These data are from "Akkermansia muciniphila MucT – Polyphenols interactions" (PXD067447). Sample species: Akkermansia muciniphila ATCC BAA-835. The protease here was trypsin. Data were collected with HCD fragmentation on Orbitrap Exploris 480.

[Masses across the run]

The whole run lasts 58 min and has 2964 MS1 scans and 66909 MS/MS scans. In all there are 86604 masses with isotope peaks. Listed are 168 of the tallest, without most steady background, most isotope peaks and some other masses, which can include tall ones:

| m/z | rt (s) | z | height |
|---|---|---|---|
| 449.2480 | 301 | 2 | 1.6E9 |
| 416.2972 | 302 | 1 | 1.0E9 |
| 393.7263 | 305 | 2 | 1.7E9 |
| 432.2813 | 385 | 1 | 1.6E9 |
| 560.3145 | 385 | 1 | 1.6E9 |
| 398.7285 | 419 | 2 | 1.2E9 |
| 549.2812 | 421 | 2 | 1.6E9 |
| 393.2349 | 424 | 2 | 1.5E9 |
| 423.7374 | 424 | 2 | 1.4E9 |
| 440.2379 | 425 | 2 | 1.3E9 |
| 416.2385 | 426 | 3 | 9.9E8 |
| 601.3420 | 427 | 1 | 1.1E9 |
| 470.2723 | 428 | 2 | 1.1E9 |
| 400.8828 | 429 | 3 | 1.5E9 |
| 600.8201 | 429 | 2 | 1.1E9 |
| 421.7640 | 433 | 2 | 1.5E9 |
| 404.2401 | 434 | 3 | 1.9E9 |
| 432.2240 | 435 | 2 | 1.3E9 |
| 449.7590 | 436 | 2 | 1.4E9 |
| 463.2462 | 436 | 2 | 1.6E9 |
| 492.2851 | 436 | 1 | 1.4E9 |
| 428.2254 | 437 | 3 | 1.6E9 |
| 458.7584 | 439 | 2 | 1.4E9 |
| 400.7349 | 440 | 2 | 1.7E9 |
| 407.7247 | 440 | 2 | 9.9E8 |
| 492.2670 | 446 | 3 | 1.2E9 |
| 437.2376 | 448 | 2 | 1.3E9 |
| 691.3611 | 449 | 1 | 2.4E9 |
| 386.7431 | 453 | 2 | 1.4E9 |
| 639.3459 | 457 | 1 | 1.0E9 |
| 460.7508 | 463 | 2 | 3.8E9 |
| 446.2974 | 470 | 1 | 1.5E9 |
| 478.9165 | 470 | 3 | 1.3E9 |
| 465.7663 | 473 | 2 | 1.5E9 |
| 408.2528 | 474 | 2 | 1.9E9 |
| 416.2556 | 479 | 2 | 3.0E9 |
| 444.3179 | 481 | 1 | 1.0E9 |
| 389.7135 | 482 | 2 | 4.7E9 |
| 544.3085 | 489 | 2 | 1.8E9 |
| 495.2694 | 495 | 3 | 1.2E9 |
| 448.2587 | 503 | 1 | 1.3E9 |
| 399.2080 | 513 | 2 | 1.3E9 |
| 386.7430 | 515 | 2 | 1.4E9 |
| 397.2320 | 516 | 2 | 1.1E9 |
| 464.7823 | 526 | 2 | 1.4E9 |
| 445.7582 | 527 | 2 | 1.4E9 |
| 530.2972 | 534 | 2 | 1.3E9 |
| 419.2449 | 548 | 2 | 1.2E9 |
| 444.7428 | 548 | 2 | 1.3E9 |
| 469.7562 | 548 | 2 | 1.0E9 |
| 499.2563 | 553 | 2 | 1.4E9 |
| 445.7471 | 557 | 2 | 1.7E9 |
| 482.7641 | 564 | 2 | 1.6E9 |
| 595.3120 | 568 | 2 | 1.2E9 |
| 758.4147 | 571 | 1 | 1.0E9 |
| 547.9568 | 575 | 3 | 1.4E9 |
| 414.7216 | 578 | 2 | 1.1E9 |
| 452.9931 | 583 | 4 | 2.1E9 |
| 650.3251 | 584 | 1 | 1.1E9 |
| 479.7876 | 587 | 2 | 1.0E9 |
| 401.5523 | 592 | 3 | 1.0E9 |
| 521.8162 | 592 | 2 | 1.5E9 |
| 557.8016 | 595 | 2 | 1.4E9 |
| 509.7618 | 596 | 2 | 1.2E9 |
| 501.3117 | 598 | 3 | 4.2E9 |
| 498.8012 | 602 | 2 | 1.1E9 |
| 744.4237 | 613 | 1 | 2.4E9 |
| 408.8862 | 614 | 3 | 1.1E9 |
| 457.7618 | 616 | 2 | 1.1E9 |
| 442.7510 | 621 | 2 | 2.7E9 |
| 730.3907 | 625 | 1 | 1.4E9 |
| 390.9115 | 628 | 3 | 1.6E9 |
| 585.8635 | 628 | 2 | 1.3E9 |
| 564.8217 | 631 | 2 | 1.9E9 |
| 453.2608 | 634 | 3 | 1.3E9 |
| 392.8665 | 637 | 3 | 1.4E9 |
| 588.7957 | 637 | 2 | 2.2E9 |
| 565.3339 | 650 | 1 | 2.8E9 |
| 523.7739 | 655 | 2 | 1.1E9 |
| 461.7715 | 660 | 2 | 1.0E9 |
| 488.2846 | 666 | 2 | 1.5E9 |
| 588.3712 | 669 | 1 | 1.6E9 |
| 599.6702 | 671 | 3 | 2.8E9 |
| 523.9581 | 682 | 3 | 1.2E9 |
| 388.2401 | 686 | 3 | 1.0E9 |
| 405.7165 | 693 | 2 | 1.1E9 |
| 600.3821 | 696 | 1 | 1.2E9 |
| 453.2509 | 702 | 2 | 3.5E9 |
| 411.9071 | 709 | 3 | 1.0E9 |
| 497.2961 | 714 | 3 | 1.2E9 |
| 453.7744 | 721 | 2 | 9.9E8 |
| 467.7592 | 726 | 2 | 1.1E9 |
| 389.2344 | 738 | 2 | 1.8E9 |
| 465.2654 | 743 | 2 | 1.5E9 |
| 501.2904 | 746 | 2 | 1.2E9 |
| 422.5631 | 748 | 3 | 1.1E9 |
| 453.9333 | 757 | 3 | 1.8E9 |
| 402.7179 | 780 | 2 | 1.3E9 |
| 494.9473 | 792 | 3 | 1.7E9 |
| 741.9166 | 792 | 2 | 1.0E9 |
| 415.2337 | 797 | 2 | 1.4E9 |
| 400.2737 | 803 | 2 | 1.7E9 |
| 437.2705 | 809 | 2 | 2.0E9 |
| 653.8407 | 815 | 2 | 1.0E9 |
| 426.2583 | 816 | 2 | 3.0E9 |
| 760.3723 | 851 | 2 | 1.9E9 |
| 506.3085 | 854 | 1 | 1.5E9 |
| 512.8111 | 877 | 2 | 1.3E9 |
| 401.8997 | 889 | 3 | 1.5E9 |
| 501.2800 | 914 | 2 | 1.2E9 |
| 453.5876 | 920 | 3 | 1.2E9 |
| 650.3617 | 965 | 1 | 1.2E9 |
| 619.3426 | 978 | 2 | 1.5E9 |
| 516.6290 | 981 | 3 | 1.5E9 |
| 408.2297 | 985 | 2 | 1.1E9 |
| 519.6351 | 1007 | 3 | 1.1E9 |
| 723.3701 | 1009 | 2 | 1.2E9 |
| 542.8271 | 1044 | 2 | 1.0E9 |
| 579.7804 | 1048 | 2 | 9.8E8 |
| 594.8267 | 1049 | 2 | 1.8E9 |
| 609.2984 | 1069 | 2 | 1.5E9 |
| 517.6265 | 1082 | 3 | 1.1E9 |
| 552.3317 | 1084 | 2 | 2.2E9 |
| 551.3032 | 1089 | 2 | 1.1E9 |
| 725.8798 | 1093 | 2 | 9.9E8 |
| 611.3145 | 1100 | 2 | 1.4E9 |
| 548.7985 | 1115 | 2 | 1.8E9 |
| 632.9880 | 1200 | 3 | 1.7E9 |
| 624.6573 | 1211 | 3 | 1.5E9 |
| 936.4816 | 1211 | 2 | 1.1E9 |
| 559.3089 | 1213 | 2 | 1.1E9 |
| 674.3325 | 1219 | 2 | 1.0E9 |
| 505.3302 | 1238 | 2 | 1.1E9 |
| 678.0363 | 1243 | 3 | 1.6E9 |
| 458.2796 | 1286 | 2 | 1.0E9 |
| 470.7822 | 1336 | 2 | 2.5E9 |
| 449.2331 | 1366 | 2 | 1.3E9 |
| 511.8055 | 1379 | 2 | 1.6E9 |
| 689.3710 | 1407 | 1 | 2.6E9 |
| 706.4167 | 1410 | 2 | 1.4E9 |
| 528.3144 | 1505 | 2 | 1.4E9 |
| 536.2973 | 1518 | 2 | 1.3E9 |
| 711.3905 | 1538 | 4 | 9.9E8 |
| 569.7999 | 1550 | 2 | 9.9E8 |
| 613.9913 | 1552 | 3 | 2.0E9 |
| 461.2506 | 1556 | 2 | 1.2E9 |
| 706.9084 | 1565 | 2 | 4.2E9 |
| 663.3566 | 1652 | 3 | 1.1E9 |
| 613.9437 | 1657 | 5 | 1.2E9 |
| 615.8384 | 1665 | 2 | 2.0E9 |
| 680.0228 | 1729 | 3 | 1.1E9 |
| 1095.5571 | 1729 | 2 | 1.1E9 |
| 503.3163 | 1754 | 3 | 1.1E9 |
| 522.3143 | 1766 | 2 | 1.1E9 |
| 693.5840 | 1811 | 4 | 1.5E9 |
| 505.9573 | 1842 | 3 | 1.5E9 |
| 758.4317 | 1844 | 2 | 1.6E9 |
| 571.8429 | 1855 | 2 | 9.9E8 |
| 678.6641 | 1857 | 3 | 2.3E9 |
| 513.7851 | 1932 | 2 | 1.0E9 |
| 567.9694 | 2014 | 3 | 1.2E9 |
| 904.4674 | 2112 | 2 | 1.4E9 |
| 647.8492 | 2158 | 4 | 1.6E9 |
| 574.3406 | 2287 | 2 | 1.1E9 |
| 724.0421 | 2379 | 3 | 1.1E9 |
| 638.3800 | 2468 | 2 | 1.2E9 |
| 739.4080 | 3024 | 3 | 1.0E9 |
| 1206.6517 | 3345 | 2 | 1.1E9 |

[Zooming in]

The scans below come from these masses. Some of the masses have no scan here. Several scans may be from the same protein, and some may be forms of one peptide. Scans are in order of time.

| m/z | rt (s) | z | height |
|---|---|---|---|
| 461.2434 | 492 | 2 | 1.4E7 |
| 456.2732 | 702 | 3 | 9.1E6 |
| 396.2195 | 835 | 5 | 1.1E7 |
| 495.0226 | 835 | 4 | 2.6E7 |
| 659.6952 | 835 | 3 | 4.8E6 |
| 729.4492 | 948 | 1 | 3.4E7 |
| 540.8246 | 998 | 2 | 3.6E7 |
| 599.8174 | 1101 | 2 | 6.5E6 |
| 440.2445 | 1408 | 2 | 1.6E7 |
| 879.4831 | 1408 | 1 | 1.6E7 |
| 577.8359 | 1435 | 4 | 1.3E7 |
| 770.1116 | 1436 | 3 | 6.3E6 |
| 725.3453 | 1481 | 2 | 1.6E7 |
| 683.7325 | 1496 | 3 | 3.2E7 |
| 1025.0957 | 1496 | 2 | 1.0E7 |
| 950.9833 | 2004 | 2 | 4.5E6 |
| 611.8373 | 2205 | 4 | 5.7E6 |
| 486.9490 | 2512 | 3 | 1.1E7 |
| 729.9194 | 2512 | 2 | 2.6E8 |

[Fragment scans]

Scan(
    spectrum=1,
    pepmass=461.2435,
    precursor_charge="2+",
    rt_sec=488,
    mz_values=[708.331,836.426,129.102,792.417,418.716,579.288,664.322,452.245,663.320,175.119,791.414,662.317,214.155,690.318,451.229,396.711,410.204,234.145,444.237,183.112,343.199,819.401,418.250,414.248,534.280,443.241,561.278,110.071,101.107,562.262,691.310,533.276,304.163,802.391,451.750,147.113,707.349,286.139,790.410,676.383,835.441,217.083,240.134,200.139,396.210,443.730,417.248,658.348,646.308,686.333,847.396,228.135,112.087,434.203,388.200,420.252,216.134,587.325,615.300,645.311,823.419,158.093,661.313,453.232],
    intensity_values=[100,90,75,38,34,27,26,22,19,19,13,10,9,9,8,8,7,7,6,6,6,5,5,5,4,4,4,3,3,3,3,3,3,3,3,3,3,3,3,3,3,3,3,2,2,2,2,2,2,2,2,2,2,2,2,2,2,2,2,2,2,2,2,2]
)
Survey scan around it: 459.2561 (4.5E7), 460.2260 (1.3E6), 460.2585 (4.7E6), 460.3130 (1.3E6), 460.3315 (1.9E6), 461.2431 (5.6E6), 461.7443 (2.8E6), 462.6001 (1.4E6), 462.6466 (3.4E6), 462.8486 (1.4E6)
Top candidate: not identified

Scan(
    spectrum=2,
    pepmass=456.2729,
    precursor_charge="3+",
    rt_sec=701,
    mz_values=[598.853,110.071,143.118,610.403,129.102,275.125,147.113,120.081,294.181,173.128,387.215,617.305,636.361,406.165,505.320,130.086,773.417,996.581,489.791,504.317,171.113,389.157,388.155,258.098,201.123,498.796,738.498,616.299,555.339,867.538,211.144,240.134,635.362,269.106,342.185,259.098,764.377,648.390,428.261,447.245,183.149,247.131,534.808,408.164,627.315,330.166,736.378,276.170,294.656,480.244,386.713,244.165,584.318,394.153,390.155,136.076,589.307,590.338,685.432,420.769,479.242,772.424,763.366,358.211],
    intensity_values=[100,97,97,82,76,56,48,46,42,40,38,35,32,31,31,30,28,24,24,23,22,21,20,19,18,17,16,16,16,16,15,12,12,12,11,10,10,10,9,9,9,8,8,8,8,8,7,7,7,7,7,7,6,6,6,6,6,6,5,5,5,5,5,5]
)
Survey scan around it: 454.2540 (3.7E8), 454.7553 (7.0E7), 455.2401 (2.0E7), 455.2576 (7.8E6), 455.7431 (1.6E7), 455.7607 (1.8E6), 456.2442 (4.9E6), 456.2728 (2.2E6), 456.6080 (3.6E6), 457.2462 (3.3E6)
Top candidate: AVSIEEKPLRPK
P(correct): 0.99
Runners-up: none close
Source protein: Glucose-1-phosphate thymidylyltransferase (Amuc_0208, B2UMA3)
Annotated peaks:
y1-H2O: 129.102
y1-NH3: 130.086
a2: 143.118
y1: 147.113
b2: 171.113
b3-H2O: 240.134
y2: 244.165
int(SIE): 330.166
y8-H2O 2+: 489.791
y8 2+: 498.796
y9 2+: 555.339
y10-NH3 2+: 590.338
y10 2+: 598.853
y5: 610.403
y11 2+: 648.390
y6: 738.498
y7: 867.538
y8: 996.581
Probably mixed in: HHMPIFK, 2+, precursor 455.24. Ions: b2 275.125, y2 294.181, b3 406.165, y4 504.317, b5 616.299, y5 635.362, b6 763.366

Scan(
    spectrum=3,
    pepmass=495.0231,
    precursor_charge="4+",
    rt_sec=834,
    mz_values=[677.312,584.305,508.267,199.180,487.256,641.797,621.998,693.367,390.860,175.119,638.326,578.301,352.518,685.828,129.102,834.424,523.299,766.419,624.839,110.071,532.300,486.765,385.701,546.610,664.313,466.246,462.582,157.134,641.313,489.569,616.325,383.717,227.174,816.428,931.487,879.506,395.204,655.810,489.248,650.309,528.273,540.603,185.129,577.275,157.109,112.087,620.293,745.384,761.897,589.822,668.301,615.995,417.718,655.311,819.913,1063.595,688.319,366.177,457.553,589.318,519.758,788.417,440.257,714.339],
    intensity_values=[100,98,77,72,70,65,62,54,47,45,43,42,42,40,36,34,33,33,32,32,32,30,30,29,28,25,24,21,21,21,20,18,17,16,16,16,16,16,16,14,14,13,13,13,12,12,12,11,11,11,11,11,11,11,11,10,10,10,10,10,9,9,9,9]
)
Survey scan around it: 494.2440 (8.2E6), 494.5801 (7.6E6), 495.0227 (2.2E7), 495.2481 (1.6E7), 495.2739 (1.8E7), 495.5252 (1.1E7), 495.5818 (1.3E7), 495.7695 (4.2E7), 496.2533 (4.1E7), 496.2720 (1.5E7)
Top candidate: LLLDHHANPSLKDKYGR
P(correct): 0.99
Runners-up: none close
Source protein: Ankyrin (Amuc_1548, B2ULI2)
Annotated peaks:
imm. H: 110.071
imm. R-NH3: 112.087
y1-H2O: 157.109
y1: 175.119
a2: 199.180
b2: 227.174
int(LDH): 366.177
y6 2+: 383.717
y3: 395.204
y7 2+: 440.257
y12 3+: 462.582
y13 3+: 508.267
y4: 523.299
y9 2+: 532.300
y14 3+: 546.610
y15 3+: 584.305
y10 2+: 589.318
y10 2+ isotope: 589.822
y11-NH3 2+: 616.325
y16 3+: 621.998
y11 2+: 624.839
y5: 638.326
y12 2+: 693.367
y13 2+: 761.897
y6: 766.419
y7: 879.506
y9: 1063.595

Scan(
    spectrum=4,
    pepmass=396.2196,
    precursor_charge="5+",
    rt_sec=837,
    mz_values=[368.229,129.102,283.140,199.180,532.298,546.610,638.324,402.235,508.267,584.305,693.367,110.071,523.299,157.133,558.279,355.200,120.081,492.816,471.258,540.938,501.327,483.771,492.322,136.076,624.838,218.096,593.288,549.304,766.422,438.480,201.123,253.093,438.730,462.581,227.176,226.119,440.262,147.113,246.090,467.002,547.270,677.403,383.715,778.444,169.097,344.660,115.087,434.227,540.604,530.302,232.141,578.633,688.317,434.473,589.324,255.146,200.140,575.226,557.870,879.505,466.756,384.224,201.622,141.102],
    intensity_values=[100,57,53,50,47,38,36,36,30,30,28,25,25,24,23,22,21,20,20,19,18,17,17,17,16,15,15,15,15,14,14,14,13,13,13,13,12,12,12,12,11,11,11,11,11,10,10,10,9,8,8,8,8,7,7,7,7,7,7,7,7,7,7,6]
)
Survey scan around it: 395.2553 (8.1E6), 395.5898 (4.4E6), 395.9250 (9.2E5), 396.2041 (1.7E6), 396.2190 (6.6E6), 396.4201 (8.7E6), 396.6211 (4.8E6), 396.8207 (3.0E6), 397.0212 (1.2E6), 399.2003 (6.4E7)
Same neutral mass as scan 3, in a different charge state and at about the same time. Recurring here: that scan's y9 2+, y10 2+, y11 2+, y12 2+, y12 3+, y13 3+, y14 3+ and y15 3+.
Top candidate: LLLDHHANPSLKDKYGR
P(correct): 0.99
Runners-up: none close
Source protein: Ankyrin (Amuc_1548, B2ULI2)
Annotated peaks:
imm. H: 110.071
imm. Y: 136.076
a2: 199.180
b2: 227.176
y2: 232.141
int(ANP): 283.140
y9 3+: 355.200
y6 2+: 383.715
y12 3+: 462.581
y8 2+: 483.771
y13 3+: 508.267
y4: 523.299
y9 2+: 532.298
y14 3+: 546.610
y15 3+: 584.305
y10 2+: 589.324
y11 2+: 624.838
y5: 638.324
y12 2+: 693.367
y6: 766.422
y7: 879.505

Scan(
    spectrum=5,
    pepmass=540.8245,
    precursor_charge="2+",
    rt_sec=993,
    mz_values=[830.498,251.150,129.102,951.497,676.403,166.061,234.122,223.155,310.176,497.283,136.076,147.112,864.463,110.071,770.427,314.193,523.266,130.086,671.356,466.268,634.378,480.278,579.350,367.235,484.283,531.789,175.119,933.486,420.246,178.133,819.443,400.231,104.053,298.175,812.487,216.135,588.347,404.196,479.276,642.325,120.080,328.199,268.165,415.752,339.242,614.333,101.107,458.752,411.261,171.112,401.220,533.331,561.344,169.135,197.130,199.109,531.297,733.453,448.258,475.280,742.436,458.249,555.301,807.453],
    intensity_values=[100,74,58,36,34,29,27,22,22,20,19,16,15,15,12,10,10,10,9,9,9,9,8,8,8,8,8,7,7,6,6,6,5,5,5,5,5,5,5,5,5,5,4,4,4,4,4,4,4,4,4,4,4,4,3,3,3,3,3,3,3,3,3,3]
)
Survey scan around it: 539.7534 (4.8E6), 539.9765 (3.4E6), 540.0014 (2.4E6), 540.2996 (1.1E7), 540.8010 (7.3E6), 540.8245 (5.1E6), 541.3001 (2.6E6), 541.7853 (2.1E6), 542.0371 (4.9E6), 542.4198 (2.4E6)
Top candidate: LHPVTLSVSK
P(correct): 0.99
Runners-up: none close
Source protein: Glucose-1-phosphate thymidylyltransferase (Amuc_0208, B2UMA3)
Annotated peaks:
imm. K: 101.107
imm. H: 110.071
y1-H2O: 129.102
y1-NH3: 130.086
y1: 147.112
y2-H2O: 216.135
a2: 223.155
b2: 251.150
int(PVT): 298.175
int(PVTL): 411.261
y8 2+: 415.752
y4: 420.246
y9-H2O 2+: 475.280
y9 2+: 484.283
y5: 533.331
y6: 634.378
y7: 733.453
y8-H2O: 812.487
y8: 830.498
Probably mixed in: KSGMPLGVYK, 2+, precursor 540.30. Ions: y2 310.176, b4 404.196, y4 466.268, y5 579.350, b6 614.333, b7 671.356, y6 676.403, b8 770.427, y8 864.463, b9 933.486, y9 951.497

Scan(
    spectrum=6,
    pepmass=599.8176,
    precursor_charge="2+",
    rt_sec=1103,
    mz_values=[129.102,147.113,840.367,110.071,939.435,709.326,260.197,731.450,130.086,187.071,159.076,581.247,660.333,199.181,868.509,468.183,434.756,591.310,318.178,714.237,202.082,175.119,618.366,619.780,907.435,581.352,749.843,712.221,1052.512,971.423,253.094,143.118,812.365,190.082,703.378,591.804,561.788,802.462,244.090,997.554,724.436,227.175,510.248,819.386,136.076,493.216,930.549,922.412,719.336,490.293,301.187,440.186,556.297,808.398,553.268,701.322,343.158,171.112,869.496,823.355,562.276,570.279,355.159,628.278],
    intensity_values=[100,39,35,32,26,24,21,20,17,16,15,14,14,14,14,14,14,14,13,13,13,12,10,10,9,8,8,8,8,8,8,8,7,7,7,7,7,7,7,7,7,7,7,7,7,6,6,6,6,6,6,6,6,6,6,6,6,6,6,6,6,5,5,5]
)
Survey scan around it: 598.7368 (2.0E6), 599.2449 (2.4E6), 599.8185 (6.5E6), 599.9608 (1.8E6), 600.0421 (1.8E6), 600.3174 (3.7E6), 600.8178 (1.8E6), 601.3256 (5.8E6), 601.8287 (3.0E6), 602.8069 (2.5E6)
Top candidate: SNEHLQMVLK
P(correct): 0.99
Runners-up: none close
Source protein: Ankyrin (Amuc_1548, B2ULI2)
Annotated peaks:
imm. H: 110.071
y1-H2O: 129.102
y1-NH3: 130.086
y1: 147.113
b2: 202.082
y2: 260.197
y7 2+: 434.756
a4: 440.186
b4: 468.183
int(HLQM): 510.248
y9 2+: 556.297
y5: 618.366
b6: 709.326
y6: 731.450
b7: 840.367
y7: 868.509
b8-NH3: 922.412
b8: 939.435
y8: 997.554
b9: 1052.512

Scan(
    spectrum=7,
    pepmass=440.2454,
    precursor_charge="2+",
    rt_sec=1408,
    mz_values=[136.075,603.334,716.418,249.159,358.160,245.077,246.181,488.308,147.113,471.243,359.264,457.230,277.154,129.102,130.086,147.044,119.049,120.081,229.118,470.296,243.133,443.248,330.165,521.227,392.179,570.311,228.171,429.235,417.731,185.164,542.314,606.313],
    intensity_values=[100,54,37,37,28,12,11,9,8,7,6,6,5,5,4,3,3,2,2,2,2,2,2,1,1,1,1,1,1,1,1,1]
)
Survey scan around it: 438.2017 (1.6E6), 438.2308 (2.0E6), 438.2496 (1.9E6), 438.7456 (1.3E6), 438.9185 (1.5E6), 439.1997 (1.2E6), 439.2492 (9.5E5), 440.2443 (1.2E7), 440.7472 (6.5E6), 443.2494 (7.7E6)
Top candidate: YLDELVK
P(correct): 0.99
Runners-up: none close
Source protein: Glucose-1-phosphate thymidylyltransferase (Amuc_0208, B2UMA3)
Annotated peaks:
y1-H2O: 129.102
y1-NH3: 130.086
imm. Y: 136.075
y1: 147.113
y2-H2O: 228.171
int(LD): 229.118
int(EL): 243.133
int(DE): 245.077
y2: 246.181
a2: 249.159
b2: 277.154
int(LDE): 358.160
y3: 359.264
b3: 392.179
int(DELV): 457.230
y4-H2O: 470.296
int(LDEL): 471.243
y4: 488.308
b4: 521.227
y5: 603.334
y6: 716.418

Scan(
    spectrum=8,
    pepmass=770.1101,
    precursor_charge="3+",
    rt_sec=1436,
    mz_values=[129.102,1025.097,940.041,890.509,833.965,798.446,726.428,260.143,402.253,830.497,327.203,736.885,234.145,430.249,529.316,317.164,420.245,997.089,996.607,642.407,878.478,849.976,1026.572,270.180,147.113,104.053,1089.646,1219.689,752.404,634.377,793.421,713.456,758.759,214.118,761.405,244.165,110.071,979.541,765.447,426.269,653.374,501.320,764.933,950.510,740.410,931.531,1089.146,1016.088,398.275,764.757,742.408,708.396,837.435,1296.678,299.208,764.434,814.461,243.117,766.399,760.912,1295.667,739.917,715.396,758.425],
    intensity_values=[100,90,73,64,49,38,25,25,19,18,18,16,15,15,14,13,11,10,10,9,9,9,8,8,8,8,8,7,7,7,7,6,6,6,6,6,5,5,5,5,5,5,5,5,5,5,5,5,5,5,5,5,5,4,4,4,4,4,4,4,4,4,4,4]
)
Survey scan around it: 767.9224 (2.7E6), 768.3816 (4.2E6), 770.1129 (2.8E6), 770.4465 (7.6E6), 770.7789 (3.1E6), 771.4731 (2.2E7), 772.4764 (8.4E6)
Against scan 5, this peptide measures about 1227.67 Da heavier. The peaks in common include scan 5's y1, y4, y6 and y8.
Top candidate: MKGIVLAGGSGTRLHPVTLSVSK
P(correct): 0.99
Runners-up: none close
Source protein: Glucose-1-phosphate thymidylyltransferase (Amuc_0208, B2UMA3)
Annotated peaks:
imm. M: 104.053
imm. H: 110.071
y1-H2O: 129.102
y1: 147.113
y2: 234.145
b2-NH3: 243.117
b2: 260.143
int(GIV): 270.180
int(KGI): 299.208
b3: 317.164
int(KGIV): 398.275
a4: 402.253
y4: 420.245
b4: 430.249
a5: 501.320
b5: 529.316
y6: 634.377
b6: 642.407
y22 3+: 726.428
b15 2+: 739.917
parent-NH3 3+: 764.434
y16 2+: 798.446
y8: 830.497
y17 2+: 833.965
y18 2+: 890.509
y19-NH3 2+: 931.531
y19 2+: 940.041
y21-H2O 2+: 1016.088
y21 2+: 1025.097
y22 2+: 1089.146
y22 2+ isotope: 1089.646

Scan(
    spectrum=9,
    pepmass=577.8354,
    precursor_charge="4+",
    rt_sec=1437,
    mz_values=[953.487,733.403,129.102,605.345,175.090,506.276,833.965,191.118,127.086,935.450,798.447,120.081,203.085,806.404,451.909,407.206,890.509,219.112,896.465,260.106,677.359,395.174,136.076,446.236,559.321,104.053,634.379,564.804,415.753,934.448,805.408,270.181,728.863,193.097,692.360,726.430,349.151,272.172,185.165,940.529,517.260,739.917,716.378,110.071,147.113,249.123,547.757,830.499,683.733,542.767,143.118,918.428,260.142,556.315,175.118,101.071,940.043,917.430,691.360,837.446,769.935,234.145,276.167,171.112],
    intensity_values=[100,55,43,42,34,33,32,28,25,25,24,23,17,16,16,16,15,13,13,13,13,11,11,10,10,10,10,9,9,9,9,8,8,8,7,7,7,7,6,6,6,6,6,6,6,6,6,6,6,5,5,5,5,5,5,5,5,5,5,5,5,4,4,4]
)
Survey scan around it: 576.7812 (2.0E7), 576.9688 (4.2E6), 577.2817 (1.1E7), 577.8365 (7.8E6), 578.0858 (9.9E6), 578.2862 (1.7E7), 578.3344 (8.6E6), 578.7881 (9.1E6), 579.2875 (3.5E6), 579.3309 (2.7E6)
The same neutral mass as scan 8, at another charge and at about the same time. Recurring here: that scan's y2, y6, y8, y16 2+, y17 2+, y18 2+, y19 2+ and y22 3+.
Top candidate: MKGIVLAGGSGTRLHPVTLSVSK
P(correct): 0.99
Runners-up: none close
Source protein: Glucose-1-phosphate thymidylyltransferase (Amuc_0208, B2UMA3)
Annotated peaks:
imm. M: 104.053
imm. H: 110.071
y1-H2O: 129.102
y1: 147.113
y2: 234.145
b2: 260.142
y8 2+: 415.753
y17 3+: 556.315
y6: 634.379
y21 3+: 683.733
y22 3+: 726.430
b15 2+: 739.917
y15 2+: 769.935
y16 2+: 798.447
y8: 830.499
y17 2+: 833.965
y18 2+: 890.509
y19 2+: 940.043
Probably mixed in: AMGYQVVMTR, 2+, precursor 578.29. Ions: y1 175.118, b2 203.085, b3 260.106, y2 276.167, y3 407.206, y4 506.276, y5 605.345, y6 733.403, y7 896.465, y8 953.487

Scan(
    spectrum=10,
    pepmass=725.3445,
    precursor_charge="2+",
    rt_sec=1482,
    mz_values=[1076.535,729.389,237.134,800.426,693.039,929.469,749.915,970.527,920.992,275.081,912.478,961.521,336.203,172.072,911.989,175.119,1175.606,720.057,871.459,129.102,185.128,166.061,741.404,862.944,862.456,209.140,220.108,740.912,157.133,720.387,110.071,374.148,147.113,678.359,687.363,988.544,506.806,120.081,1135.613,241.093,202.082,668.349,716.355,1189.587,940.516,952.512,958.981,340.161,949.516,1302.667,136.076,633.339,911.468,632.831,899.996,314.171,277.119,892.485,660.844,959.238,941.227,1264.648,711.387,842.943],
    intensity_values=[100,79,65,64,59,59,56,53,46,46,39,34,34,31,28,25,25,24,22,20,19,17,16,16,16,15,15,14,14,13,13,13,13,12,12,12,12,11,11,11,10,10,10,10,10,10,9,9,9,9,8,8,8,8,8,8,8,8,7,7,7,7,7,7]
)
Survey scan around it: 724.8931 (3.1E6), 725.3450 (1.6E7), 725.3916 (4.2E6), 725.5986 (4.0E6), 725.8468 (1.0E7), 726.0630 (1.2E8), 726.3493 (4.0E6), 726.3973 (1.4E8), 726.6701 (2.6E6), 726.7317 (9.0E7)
Top candidate: NGCVFEAPVQTER
P(correct): 0.99
Runners-up: none close
Source protein: Transcriptional regulator, AsnC family (Amuc_1770, B2UMN2)
Annotated peaks:
imm. F: 120.081
b2: 172.072
y1: 175.119
b3: 275.081
b4: 374.148
y6: 729.389
y7: 800.426
y8: 929.469
y9: 1076.535
y10: 1175.606
Probably mixed in: LAEFEESRNLLK, 2+, precursor 724.89. Ions: y1 147.113, b2 185.128, b3 314.171, y8 988.544, y9 1135.613, b10 1189.587, y10 1264.648, b11 1302.667

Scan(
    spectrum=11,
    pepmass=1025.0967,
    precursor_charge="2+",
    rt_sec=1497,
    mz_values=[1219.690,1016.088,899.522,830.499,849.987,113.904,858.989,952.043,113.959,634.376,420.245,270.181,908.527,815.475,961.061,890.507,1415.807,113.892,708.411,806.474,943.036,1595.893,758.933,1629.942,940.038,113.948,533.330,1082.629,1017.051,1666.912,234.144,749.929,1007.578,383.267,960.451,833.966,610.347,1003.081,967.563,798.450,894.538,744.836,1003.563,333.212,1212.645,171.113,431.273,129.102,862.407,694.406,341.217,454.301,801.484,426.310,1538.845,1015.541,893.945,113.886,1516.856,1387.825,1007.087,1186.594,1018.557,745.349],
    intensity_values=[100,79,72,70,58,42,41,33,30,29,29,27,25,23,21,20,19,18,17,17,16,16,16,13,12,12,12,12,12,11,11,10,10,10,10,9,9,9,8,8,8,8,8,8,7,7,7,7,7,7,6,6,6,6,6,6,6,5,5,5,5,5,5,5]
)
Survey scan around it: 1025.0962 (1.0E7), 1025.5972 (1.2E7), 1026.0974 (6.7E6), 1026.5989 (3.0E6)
Compared with scan 8, this peptide measures about 259.13 Da lighter. Shared peaks include that scan's y2, y4, y6, y8, y16 2+, y17 2+, y18 2+ and y19 2+. Shifted by that mass, divided by the ion's charge: scan 8's b4 to 171.113 (b2 here), b5 to 270.181 (b3 here), b6 to 383.267 (b4 here), b15 2+ to 610.347 (b13 2+ here).
Top candidate: GIVLAGGSGTRLHPVTLSVSK
P(correct): 0.99
Runners-up: none close
Source protein: Glucose-1-phosphate thymidylyltransferase (Amuc_0208, B2UMA3)
Annotated peaks:
y1-H2O: 129.102
b2: 171.113
y2: 234.144
b3: 270.181
y3: 333.212
int(VLAG): 341.217
b4: 383.267
y4: 420.245
a5: 426.310
b5: 454.301
y5: 533.330
b13 2+: 610.347
y6: 634.376
b15 2+: 708.411
b16-H2O 2+: 749.929
b16 2+: 758.933
y16 2+: 798.450
b17-H2O 2+: 806.474
b17 2+: 815.475
y8: 830.499
y17 2+: 833.966
b18-H2O 2+: 849.987
b18 2+: 858.989
y18 2+: 890.507
b19-H2O 2+: 899.522
b19 2+: 908.527
y19 2+: 940.038
b20-H2O 2+: 943.036
b20 2+: 952.043
y9: 967.563
parent-H2O 2+: 1016.088
b12: 1082.629
b13: 1219.690
a15: 1387.825
b15: 1415.807
b16: 1516.856
y15: 1538.845
y16: 1595.893
b17: 1629.942
y17: 1666.912

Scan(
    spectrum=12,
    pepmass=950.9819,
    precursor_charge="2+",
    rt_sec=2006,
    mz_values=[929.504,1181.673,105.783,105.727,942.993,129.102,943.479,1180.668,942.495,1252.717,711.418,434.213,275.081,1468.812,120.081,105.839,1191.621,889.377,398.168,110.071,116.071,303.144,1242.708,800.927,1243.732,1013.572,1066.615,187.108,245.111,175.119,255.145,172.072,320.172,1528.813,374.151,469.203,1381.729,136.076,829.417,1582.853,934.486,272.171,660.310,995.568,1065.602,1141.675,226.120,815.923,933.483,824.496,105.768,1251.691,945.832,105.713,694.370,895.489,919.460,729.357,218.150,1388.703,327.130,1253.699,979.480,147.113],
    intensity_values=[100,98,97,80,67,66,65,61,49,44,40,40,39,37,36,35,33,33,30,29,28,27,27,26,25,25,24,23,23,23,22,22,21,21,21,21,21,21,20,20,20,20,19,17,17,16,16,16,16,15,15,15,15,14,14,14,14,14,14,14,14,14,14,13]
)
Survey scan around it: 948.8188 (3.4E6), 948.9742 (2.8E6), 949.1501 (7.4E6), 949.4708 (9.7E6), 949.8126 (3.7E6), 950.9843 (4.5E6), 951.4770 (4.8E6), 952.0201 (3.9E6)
Compared with scan 10, this peptide measures about 451.27 Da heavier. Recurring here: scan 10's b2, b3 and b4. Moved by the same mass: that scan's y6 to 1180.668 (y11 here).
Top candidate: NGCVFEAPVQTERLAVAP
P(correct): 0.90
Runners-up: none close
Source protein: Transcriptional regulator, AsnC family (Amuc_1770, B2UMN2)
Annotated peaks:
y1: 116.071
imm. F: 120.081
b2: 172.072
y2: 187.108
b3: 275.081
b4: 374.151
y10-H2O: 1065.602
y11: 1180.668

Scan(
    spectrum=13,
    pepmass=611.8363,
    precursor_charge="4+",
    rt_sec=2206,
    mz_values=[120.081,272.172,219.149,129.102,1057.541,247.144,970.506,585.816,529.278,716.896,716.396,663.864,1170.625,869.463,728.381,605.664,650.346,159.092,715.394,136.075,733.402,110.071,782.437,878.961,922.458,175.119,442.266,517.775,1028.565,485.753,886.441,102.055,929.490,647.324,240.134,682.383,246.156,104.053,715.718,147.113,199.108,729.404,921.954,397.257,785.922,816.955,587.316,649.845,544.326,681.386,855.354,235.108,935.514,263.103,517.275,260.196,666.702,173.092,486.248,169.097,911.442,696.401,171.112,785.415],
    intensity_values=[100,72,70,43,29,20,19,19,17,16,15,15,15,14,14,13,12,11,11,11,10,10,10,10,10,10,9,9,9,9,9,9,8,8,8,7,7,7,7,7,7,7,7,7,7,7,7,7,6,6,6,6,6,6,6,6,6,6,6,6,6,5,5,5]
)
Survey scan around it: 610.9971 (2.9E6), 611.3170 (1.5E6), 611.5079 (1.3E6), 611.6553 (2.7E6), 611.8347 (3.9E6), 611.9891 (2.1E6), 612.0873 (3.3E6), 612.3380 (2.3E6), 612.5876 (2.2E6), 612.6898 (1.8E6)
Top candidate: FVAEKLSTLEGVLSTSTHFHLK
P(correct): 0.99
Runners-up: none close
Source protein: Transcriptional regulator, AsnC family (Amuc_1770, B2UMN2)
Annotated peaks:
imm. E: 102.055
imm. H: 110.071
imm. F: 120.081
y1-H2O: 129.102
y1: 147.113
int(VA): 171.112
a2: 219.149
b2: 247.144
y2: 260.196
y3: 397.257
int(AEKL): 442.266
y8 2+: 485.753
y9 2+: 529.278
y4: 544.326
y10 2+: 585.816
y12 2+: 663.864
y18 3+: 666.702
y5: 681.386
y13 2+: 728.381
b14-NH3 2+: 729.404
y20 3+: 733.402
y6: 782.437
y7: 869.463
y16 2+: 878.961
y17 2+: 935.514
y8: 970.506
y9: 1057.541
y10: 1170.625

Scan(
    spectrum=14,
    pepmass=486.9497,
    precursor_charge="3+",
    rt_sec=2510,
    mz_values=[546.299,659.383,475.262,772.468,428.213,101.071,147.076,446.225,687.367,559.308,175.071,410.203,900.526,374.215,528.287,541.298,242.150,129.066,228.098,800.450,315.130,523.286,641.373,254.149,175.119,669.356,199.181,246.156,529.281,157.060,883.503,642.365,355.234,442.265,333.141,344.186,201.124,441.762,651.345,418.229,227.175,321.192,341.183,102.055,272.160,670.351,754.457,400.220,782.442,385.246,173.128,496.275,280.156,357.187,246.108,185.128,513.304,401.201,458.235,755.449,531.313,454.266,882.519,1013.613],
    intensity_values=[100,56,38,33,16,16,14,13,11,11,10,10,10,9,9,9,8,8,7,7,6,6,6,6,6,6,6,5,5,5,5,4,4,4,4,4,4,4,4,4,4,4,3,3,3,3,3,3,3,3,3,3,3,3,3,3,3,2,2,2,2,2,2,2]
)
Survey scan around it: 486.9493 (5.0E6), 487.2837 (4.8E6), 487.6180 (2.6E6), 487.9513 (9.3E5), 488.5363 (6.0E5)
Top candidate: SSASLLQLLATQAR
P(correct): 0.99
Runners-up: none close
Source protein: Transcriptional regulator, AsnC family (Amuc_1770, B2UMN2)
Annotated peaks:
imm. Q: 101.071
a2: 147.076
b2-H2O: 157.060
int(SL-CO): 173.128
b2: 175.071
y1: 175.119
int(LA): 185.128
int(LL-CO): 199.181
int(SL): 201.124
int(LL): 227.175
b3-H2O: 228.098
int(LQ): 242.150
b3: 246.108
y2: 246.156
int(ASL-H2O): 254.149
int(ASL): 272.160
b4-H2O: 315.130
y6-H2O 2+: 321.192
b4: 333.141
int(LLQ): 355.234
y3-NH3: 357.187
y3: 374.215
int(ASLL): 385.246
a5: 418.229
b5-H2O: 428.213
y8-H2O 2+: 441.762
int(SLLQ): 442.265
b5: 446.225
y4-NH3: 458.235
y4: 475.262
y5-H2O: 528.287
a6: 531.313
b6-H2O: 541.298
y5: 546.299
b6: 559.308
y6-H2O: 641.373
y6: 659.383
b7-H2O: 669.356
b7: 687.367
y7-H2O: 754.457
y7: 772.468
b8-H2O: 782.442
b8: 800.450
y8-H2O: 882.519
y8-NH3: 883.503
y8: 900.526
y9: 1013.613

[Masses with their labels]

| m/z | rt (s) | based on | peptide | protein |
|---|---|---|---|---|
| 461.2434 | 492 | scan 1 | unassigned | - |
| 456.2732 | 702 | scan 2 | AVSIEEKPLRPK | Glucose-1-phosphate thymidylyltransferase (B2UMA3) |
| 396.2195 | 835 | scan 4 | LLLDHHANPSLKDKYGR | Ankyrin (B2ULI2) |
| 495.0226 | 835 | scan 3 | LLLDHHANPSLKDKYGR | Ankyrin (B2ULI2) |
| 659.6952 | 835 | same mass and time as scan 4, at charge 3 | LLLDHHANPSLKDKYGR | Ankyrin (B2ULI2) |
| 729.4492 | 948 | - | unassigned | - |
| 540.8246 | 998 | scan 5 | LHPVTLSVSK | Glucose-1-phosphate thymidylyltransferase (B2UMA3) |
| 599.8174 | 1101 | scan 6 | SNEHLQMVLK | Ankyrin (B2ULI2) |
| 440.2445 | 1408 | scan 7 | YLDELVK | Glucose-1-phosphate thymidylyltransferase (B2UMA3) |
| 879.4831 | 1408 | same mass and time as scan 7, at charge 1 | YLDELVK | Glucose-1-phosphate thymidylyltransferase (B2UMA3) |
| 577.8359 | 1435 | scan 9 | MKGIVLAGGSGTRLHPVTLSVSK | Glucose-1-phosphate thymidylyltransferase (B2UMA3) |
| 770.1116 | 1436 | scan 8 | MKGIVLAGGSGTRLHPVTLSVSK | Glucose-1-phosphate thymidylyltransferase (B2UMA3) |
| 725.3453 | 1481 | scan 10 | NGCVFEAPVQTER | Transcriptional regulator, AsnC family (B2UMN2) |
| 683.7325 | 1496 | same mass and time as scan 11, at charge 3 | GIVLAGGSGTRLHPVTLSVSK | Glucose-1-phosphate thymidylyltransferase (B2UMA3) |
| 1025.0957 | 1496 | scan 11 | GIVLAGGSGTRLHPVTLSVSK | Glucose-1-phosphate thymidylyltransferase (B2UMA3) |
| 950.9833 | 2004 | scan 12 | NGCVFEAPVQTERLAVAP | Transcriptional regulator, AsnC family (B2UMN2) |
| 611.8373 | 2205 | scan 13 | FVAEKLSTLEGVLSTSTHFHLK | Transcriptional regulator, AsnC family (B2UMN2) |
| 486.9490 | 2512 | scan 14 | SSASLLQLLATQAR | Transcriptional regulator, AsnC family (B2UMN2) |
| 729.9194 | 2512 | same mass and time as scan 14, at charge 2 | SSASLLQLLATQAR | Transcriptional regulator, AsnC family (B2UMN2) |

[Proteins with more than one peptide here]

- Scans 2, 5, 7, 8, 9 and 11: 5 peptides of Glucose-1-phosphate thymidylyltransferase (Amuc_0208, B2UMA3). These scans cover residues 1-23, 154-165 and 281-287 of its 287 residues.
- Scans 3, 4 and 6: 2 peptides of Ankyrin (Amuc_1548, B2ULI2). These scans cover residues 402-418 and 428-437 of its 453 residues.
- Scans 10, 12, 13 and 14: 4 peptides of Transcriptional regulator, AsnC family (Amuc_1770, B2UMN2). These scans cover residues 2-15, 118-139 and 144-161 of its 161 residues.